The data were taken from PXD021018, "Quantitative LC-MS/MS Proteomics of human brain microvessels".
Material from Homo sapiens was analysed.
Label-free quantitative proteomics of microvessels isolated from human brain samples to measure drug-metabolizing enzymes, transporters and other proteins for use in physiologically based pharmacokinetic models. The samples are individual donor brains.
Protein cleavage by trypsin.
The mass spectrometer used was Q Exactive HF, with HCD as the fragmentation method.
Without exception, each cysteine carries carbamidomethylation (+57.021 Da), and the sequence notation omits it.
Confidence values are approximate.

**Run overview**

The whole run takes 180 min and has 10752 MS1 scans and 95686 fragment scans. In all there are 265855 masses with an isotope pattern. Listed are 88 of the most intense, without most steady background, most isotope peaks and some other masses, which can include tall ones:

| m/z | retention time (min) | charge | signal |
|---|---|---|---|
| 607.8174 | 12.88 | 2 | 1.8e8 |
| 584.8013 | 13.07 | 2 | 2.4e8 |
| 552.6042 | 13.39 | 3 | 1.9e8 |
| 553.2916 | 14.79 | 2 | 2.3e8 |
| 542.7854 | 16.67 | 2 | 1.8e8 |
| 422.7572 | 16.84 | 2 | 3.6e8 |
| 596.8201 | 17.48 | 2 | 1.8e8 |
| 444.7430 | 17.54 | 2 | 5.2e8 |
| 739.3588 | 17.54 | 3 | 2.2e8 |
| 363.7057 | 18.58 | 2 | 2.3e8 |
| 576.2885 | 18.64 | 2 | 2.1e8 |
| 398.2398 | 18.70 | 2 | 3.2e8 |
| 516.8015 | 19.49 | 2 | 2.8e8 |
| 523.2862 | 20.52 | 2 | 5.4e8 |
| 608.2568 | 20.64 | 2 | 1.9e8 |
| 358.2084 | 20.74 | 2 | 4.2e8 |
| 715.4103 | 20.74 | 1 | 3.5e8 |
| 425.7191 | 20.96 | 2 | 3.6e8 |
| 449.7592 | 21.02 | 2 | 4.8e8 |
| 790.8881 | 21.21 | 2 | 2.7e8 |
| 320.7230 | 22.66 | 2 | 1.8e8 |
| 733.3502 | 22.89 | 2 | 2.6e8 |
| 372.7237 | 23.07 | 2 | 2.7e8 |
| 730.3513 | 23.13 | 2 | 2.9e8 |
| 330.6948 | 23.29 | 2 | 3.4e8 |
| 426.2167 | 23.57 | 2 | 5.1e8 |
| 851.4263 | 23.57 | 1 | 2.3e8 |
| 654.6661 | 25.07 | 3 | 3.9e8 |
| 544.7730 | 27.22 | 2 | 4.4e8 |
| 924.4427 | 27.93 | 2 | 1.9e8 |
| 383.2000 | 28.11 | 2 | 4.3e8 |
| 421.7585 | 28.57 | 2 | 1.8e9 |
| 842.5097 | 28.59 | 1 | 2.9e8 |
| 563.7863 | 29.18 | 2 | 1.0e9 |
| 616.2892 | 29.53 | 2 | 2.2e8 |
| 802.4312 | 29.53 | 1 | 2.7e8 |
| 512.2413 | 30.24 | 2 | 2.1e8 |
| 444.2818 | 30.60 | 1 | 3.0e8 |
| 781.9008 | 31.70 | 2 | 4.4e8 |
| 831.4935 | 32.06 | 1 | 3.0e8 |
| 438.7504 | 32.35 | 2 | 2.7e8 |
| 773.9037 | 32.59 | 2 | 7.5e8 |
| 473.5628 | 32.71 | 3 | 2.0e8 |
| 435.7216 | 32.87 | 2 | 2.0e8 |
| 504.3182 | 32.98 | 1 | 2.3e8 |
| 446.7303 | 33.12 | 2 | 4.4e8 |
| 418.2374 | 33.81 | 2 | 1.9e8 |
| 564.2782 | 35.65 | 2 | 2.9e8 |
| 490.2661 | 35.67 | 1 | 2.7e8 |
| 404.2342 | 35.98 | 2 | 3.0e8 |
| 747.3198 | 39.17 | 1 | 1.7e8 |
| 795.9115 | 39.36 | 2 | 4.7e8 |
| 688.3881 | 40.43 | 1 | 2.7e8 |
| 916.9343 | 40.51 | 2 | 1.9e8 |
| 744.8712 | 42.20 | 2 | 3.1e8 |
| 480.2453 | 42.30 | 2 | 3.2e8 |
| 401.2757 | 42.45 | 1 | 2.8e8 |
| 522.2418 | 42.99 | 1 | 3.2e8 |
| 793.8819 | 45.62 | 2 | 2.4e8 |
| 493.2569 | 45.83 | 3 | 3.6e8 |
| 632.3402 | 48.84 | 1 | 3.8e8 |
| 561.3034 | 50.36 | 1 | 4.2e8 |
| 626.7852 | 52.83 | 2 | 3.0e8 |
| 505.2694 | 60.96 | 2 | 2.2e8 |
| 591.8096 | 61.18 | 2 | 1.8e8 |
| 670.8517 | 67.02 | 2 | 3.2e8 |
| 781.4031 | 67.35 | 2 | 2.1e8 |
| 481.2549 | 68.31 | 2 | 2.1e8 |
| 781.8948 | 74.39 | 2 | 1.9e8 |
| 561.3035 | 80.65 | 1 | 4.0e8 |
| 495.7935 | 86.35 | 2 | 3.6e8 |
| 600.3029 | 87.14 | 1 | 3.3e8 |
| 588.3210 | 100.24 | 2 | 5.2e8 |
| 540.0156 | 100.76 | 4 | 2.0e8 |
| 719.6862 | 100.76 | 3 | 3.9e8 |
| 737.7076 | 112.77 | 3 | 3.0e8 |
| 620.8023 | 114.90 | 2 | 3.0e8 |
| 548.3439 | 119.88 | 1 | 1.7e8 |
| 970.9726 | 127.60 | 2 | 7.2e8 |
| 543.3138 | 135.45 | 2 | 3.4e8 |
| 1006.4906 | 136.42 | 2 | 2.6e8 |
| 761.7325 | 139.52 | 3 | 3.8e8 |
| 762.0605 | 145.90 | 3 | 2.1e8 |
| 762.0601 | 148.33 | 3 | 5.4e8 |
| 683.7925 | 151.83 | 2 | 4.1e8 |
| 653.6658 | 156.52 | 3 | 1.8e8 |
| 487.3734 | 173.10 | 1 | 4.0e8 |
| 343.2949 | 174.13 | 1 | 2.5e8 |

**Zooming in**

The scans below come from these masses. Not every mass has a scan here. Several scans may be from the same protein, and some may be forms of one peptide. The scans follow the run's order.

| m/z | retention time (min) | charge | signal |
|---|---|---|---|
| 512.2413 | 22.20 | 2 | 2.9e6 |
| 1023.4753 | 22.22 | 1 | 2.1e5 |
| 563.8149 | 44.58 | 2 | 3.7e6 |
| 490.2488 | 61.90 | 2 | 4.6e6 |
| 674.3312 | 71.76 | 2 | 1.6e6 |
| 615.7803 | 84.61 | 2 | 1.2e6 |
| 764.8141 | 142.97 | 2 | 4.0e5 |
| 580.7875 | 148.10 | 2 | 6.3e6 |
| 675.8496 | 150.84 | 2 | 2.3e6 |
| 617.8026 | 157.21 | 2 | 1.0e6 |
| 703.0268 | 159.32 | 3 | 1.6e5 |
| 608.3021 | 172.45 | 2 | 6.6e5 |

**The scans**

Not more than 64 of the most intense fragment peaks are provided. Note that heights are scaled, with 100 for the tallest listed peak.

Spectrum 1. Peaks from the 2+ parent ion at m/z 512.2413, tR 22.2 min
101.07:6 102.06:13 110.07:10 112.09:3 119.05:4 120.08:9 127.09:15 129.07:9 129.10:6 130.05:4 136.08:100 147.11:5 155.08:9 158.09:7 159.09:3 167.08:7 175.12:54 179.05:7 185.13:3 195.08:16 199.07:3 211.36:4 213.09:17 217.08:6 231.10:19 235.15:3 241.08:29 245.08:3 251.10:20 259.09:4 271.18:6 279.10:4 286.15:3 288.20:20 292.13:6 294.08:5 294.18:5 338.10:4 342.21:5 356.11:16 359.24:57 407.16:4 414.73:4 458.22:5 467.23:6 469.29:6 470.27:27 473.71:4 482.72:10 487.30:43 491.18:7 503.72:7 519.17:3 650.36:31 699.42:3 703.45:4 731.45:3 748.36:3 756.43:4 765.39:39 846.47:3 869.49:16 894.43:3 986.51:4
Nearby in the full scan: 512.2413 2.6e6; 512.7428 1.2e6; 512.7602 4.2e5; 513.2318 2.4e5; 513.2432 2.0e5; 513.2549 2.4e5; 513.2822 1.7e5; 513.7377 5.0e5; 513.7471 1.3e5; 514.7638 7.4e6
Fragment assignments: [(101.07, "immonium Q"), (102.06, "a1"), (112.09, "immonium R-NH3"), (136.08, "immonium Y"), (158.09, "y1-NH3"), (175.12, "y1"), (185.13, "internal AL"), (217.08, "internal ED-CO"), (231.10, "a2"), (241.08, "b2-H2O"), (245.08, "internal ED"), (251.10, "internal DY-CO"), (259.09, "b2"), (271.18, "y2-NH3"), (279.10, "internal DY"), (288.20, "y2"), (292.13, "internal YQ"), (342.21, "y3-NH3"), (356.11, "b3-H2O"), (359.24, "y3"), (407.16, "internal DYQ"), (469.29, "y4-H2O"), (470.27, "y4-NH3"), (487.30, "y4"), (503.72, "precursor-NH3²⁺"), (519.17, "b4-H2O"), (650.36, "y5"), (748.36, "y6-NH3"), (765.39, "y6"), (894.43, "y7")]
Likeliest peptide: EEDYQALR 99%

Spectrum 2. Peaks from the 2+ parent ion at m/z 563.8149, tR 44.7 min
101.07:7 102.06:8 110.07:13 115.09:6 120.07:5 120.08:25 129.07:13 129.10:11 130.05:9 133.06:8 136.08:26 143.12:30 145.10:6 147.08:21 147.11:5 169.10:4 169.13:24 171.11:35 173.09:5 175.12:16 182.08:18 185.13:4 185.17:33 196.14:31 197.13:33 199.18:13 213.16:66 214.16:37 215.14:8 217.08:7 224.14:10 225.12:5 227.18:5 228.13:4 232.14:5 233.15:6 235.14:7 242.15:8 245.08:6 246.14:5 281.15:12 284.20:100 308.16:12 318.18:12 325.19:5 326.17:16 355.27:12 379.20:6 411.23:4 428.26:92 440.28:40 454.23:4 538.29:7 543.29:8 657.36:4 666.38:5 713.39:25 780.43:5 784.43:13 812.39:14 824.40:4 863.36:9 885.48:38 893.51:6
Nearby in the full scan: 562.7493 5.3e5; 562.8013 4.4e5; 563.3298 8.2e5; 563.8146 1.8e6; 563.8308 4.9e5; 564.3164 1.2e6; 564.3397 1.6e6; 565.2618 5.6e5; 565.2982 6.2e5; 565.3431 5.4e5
Fragment assignments: [(101.07, "a1"), (175.12, "y1"), (214.16, "a2"), (224.14, "b2-H2O"), (225.12, "b2-NH3"), (232.14, "y2"), (242.15, "b2"), (325.19, "b3-H2O"), (326.17, "b3-NH3"), (411.23, "y4-NH3"), (428.26, "y4"), (454.23, "b5-NH3"), (543.29, "y5"), (713.39, "y7"), (784.43, "y8"), (885.48, "y9")]
Likeliest peptide: QITAGLDPVGR 99%

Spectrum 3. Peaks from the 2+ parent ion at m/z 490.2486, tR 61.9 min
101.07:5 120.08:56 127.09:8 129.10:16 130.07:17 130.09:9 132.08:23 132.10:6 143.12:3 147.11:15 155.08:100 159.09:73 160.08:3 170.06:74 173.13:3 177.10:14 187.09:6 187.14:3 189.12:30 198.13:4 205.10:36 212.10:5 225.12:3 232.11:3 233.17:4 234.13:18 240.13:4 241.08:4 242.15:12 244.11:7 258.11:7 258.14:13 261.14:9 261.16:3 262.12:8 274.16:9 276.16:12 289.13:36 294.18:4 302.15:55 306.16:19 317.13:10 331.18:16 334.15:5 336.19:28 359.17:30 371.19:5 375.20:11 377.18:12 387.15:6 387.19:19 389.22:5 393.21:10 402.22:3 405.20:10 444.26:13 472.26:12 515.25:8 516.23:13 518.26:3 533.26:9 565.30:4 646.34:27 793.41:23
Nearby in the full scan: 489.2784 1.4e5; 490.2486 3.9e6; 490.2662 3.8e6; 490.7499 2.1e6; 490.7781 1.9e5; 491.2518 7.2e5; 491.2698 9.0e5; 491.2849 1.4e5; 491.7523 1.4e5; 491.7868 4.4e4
Fragment assignments: [(101.07, "immonium Q"), (120.08, "immonium F"), (129.10, "y1-H2O"), (130.09, "y1-NH3"), (147.11, "y1"), (159.09, "immonium W"), (258.14, "y2-H2O"), (276.16, "y2"), (306.16, "a2"), (334.15, "b2"), (371.19, "internal LQE"), (387.15, "internal QEE"), (387.19, "y3-H2O"), (389.22, "internal FLQ"), (405.20, "y3"), (515.25, "y4-H2O"), (516.23, "y4-NH3"), (518.26, "internal FLQE"), (533.26, "y4"), (646.34, "y5"), (793.41, "y6")]
Likeliest peptide: WFLQEEK 99%

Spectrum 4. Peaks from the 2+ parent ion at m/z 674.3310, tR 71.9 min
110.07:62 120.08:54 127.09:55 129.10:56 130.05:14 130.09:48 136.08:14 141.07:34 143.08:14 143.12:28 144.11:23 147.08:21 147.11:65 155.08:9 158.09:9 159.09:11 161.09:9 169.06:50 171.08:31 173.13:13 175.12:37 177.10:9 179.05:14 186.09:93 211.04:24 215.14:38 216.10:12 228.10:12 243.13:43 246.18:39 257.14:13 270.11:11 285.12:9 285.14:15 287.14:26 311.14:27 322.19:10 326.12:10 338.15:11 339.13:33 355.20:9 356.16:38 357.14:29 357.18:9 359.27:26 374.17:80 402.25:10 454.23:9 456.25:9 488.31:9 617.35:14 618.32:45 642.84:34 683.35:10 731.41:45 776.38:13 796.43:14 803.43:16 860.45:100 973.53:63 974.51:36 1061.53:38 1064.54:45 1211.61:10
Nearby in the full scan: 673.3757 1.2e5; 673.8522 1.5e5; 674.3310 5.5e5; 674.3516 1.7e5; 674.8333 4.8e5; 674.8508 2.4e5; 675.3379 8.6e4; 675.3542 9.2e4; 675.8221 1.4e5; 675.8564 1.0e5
Fragment assignments: [(129.10, "y1-H2O"), (130.09, "y1-NH3"), (147.11, "y1"), (158.09, "a2"), (159.09, "immonium W"), (169.06, "b2-NH3"), (186.09, "b2"), (246.18, "y2"), (270.11, "b3-NH3"), (287.14, "b3"), (356.16, "b4-H2O"), (357.14, "b4-NH3"), (359.27, "y3"), (374.17, "b4"), (488.31, "y4"), (617.35, "y5"), (803.43, "y6"), (1061.53, "y9")]
Likeliest peptide: ANTSGNWEELVK 99%

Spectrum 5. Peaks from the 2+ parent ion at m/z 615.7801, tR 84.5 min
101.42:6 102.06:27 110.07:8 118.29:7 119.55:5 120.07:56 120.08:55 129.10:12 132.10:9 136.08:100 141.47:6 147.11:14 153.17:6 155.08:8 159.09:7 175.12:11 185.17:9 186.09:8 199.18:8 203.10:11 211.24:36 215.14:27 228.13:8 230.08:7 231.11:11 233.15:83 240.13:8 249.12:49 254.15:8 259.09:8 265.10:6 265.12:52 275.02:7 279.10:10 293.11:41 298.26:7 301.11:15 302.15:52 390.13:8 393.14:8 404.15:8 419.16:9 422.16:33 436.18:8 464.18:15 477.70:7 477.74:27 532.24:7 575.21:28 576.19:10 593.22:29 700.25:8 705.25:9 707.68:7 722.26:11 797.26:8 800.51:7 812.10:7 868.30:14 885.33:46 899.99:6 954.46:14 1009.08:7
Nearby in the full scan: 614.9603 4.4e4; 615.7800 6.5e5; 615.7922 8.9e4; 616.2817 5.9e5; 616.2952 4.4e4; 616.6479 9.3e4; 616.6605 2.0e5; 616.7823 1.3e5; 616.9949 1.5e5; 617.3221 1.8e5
Fragment assignments: [(102.06, "y1-H2O"), (120.07, "y1"), (136.08, "immonium Y"), (186.09, "internal NA"), (215.14, "y2-H2O"), (230.08, "internal DN"), (233.15, "y2"), (259.09, "internal EE"), (265.12, "a2"), (279.10, "internal YD"), (293.11, "b2"), (301.11, "internal DNA"), (393.14, "internal YDN"), (404.15, "b3-H2O"), (422.16, "b3"), (464.18, "internal YDNA"), (700.25, "b5"), (797.26, "b6-NH3"), (868.30, "b7-NH3"), (885.33, "b7")]
Likeliest peptide: YEEYDNAIIT 99%

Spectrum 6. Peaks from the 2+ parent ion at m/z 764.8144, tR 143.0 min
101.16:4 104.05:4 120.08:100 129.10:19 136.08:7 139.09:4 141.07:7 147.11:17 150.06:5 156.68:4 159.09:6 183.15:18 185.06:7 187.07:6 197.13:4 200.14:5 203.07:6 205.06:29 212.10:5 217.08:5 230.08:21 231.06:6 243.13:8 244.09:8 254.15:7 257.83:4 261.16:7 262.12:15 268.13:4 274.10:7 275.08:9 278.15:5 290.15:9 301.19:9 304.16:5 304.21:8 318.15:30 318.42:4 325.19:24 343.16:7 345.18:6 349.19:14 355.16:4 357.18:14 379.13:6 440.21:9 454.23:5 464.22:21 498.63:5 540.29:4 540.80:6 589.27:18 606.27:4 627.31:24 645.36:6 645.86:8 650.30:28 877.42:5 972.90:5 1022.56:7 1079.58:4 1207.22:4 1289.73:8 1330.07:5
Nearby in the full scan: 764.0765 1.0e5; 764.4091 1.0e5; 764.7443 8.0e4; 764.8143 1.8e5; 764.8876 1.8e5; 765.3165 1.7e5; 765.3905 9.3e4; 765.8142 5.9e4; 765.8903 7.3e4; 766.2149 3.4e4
Fragment assignments: [(104.05, "immonium M"), (120.08, "immonium F"), (129.10, "y1-H2O"), (147.11, "y1"), (159.09, "immonium W"), (203.07, "a2"), (231.06, "b2"), (278.15, "y2"), (349.19, "y3"), (464.22, "y4"), (650.30, "y5"), (877.42, "y7")]
Likeliest peptide: DDFNCNIWDAMK 99%

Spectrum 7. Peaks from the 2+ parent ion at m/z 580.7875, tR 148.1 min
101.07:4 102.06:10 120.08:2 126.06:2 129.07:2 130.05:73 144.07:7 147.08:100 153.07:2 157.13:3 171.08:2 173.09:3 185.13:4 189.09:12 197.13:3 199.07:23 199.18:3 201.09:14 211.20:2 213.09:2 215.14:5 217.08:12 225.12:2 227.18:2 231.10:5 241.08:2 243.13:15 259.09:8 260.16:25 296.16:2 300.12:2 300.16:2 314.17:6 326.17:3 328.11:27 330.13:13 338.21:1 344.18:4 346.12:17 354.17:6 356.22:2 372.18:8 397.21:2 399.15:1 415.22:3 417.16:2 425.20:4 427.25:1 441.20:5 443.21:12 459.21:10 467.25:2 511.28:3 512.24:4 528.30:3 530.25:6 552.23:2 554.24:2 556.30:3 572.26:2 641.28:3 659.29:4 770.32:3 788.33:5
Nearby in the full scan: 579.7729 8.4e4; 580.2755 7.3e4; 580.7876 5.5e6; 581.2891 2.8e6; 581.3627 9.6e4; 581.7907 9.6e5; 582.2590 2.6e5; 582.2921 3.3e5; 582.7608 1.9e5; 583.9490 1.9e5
Fragment assignments: [(101.07, "immonium Q"), (102.06, "immonium E"), (129.07, "y1-H2O"), (130.05, "y1-NH3"), (147.08, "y1"), (157.13, "internal LA-CO"), (173.09, "internal AE-CO"), (185.13, "internal LA"), (189.09, "a2"), (199.07, "b2-H2O"), (199.18, "internal LL-CO"), (201.09, "internal AE"), (213.09, "internal TE-H2O"), (217.08, "b2"), (227.18, "internal LL"), (231.10, "internal TE"), (241.08, "internal EE-H2O"), (243.13, "y2-NH3"), (259.09, "internal EE"), (260.16, "y2"), (296.16, "internal ELA-H2O"), (314.17, "internal ELA"), (326.17, "internal TEL-H2O"), (328.11, "b3-H2O"), (330.13, "internal AEE"), (344.18, "internal TEL"), (346.12, "b3"), (354.17, "internal EEL-H2O"), (356.22, "y3-NH3"), (372.18, "internal EEL"), (415.22, "internal TELA"), (441.20, "b4-H2O"), (443.21, "internal ELAE"), (459.21, "b4"), (512.24, "b5-H2O"), (530.25, "b5"), (641.28, "b6-H2O"), (659.29, "b6"), (770.32, "b7-H2O"), (788.33, "b7")]
Likeliest peptide: DTELAEELLQ 99%

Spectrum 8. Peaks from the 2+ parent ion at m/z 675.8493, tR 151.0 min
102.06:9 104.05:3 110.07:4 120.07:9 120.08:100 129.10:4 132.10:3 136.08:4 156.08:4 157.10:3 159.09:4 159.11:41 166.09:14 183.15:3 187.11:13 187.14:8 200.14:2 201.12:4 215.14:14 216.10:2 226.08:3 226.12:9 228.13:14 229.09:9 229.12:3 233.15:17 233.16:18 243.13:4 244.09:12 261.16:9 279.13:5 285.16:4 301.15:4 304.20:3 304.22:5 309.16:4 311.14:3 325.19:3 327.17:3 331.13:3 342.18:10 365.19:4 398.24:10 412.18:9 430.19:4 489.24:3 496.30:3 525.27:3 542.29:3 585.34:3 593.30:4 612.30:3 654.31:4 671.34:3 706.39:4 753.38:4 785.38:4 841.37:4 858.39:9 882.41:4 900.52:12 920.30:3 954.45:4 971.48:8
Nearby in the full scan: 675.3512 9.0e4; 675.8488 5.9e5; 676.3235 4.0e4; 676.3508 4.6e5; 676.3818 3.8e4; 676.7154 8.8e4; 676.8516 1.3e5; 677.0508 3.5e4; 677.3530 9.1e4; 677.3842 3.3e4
Fragment assignments: [(102.06, "y1-H2O"), (120.07, "y1"), (120.08, "immonium F"), (159.11, "a2"), (187.11, "b2"), (200.14, "internal LN-CO"), (201.12, "internal SL"), (215.14, "y2-H2O"), (216.10, "internal NE-CO"), (226.08, "internal NE-H2O"), (228.13, "internal LN"), (229.09, "internal NN"), (233.15, "y2"), (233.16, "internal LF-CO"), (244.09, "internal NE"), (261.16, "internal LF"), (301.15, "b3"), (331.13, "internal NES"), (342.18, "internal LNN"), (412.18, "b4-H2O"), (430.19, "b4"), (489.24, "internal NNLF"), (612.30, "b6-H2O"), (841.37, "b8-NH3"), (858.39, "b8"), (954.45, "b9-NH3"), (971.48, "b9")]
Likeliest peptide: SVNESLNNLFIT 99%

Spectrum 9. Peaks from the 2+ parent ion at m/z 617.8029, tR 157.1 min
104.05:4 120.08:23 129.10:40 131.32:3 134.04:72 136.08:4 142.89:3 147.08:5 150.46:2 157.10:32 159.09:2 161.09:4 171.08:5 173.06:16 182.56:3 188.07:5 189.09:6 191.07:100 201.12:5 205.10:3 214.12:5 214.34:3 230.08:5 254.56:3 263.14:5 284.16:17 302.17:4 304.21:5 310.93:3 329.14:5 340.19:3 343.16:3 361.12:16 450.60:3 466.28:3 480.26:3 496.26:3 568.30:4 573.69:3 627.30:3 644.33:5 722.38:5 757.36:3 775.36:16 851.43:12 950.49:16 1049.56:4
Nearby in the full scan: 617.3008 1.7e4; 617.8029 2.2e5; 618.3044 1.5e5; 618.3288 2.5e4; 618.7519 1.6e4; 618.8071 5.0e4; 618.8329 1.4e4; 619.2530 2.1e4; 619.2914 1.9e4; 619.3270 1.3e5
Fragment assignments: [(104.05, "immonium M"), (129.10, "internal GV-CO"), (134.04, "y1"), (157.10, "internal GV"), (161.09, "a2"), (171.08, "b2-H2O"), (173.06, "y2-H2O"), (189.09, "b2"), (191.07, "y2"), (201.12, "internal SL"), (214.12, "internal GVG"), (230.08, "internal DN"), (284.16, "b3-H2O"), (302.17, "b3"), (329.14, "y4-H2O"), (343.16, "internal LDN"), (361.12, "internal DNM"), (627.30, "b6-NH3"), (644.33, "b6"), (757.36, "b7-H2O"), (775.36, "b7")]
Likeliest peptide: TSLLDNMIGVGD 99%

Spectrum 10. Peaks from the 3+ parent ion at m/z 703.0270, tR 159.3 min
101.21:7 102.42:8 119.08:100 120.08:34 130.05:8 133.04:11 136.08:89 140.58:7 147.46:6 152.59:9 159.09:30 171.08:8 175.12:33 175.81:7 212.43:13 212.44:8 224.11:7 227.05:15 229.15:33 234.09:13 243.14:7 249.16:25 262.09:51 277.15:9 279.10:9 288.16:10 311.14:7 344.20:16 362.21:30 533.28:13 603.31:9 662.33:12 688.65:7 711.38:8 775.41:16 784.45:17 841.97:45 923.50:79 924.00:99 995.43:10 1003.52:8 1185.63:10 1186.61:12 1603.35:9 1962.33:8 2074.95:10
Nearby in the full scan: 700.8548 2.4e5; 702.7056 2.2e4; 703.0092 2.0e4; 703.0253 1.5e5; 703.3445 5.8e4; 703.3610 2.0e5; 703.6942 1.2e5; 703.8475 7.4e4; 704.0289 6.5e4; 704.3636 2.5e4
Fragment assignments: [(133.04, "immonium C(cam)"), (136.08, "immonium Y"), (159.09, "immonium W"), (175.12, "y1"), (234.09, "a2"), (243.14, "internal LE"), (262.09, "b2"), (279.10, "internal YD"), (533.28, "y4"), (662.33, "y5"), (775.41, "y6"), (784.45, "y13²⁺"), (841.97, "y14²⁺"), (923.50, "y15²⁺"), (924.00, "y15²⁺+i"), (1003.52, "y16²⁺"), (1185.63, "y10")]
Likeliest peptide: TCYDLLRPDVVLETAWR 99%

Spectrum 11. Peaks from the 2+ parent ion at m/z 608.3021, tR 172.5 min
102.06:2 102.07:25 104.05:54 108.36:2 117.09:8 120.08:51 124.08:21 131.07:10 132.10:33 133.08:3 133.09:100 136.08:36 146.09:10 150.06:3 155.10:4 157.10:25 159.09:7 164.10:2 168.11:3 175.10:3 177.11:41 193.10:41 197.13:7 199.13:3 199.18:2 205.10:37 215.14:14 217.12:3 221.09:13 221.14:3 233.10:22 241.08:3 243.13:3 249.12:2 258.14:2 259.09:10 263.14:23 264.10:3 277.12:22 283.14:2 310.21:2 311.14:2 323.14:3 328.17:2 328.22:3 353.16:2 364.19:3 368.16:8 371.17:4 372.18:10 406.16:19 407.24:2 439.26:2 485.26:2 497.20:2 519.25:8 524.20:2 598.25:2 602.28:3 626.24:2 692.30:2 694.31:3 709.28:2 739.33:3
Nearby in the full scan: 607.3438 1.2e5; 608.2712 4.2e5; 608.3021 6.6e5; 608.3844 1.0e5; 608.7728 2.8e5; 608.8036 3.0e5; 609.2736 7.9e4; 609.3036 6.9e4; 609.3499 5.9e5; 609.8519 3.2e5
Fragment assignments: [(102.06, "immonium E"), (104.05, "immonium M"), (120.08, "immonium F"), (132.10, "y1"), (136.08, "immonium Y"), (193.10, "a2"), (221.09, "b2"), (263.14, "y2"), (310.21, "internal LIT-H2O"), (328.22, "internal LIT"), (364.19, "y3"), (368.16, "b3"), (372.18, "internal EEL"), (406.16, "internal FEE"), (485.26, "internal EELI"), (497.20, "b4"), (519.25, "internal FEEL"), (598.25, "a5"), (626.24, "b5"), (739.33, "b6")]
Likeliest peptide: GYFEELITML 90%

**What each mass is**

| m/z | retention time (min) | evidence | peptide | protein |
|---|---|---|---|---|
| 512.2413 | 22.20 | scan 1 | EEDYQALR | CLTC |
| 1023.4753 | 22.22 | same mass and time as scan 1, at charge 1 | EEDYQALR | CLTC |
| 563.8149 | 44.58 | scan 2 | QITAGLDPVGR | GNB2 |
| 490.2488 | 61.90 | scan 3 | WFLQEEK | CLTC |
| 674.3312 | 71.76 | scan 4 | ANTSGNWEELVK | CLTC |
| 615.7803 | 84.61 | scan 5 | YEEYDNAIIT | CLTC |
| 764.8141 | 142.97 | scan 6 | DDFNCNIWDAMK | GNB2 |
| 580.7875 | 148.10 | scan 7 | DTELAEELLQ | CLTC |
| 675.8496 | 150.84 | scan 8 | SVNESLNNLFIT | CLTC |
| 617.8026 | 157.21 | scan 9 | TSLLDNMIGVGD | MYO1B |
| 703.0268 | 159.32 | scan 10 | TCYDLLRPDVVLETAWR | CLTC |
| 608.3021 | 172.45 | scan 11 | GYFEELITML | CLTC |

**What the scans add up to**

- Scans 1, 3, 4, 5, 7, 8, 10 and 11: 8 peptides of Clathrin heavy chain 1 (CLTC, Q00610). These scans cover residues 1144-1155, 1294-1303, 1368-1377, 1462-1481, 1546-1562 and 1572-1588 of its 1675 residues.
- Scans 2 and 6: 2 peptides of Guanine nucleotide-binding protein G(I)/G(S)/G(T) subunit beta-2 (GNB2, P62879). These scans cover residues 32-42 and 290-301 of its 340 residues.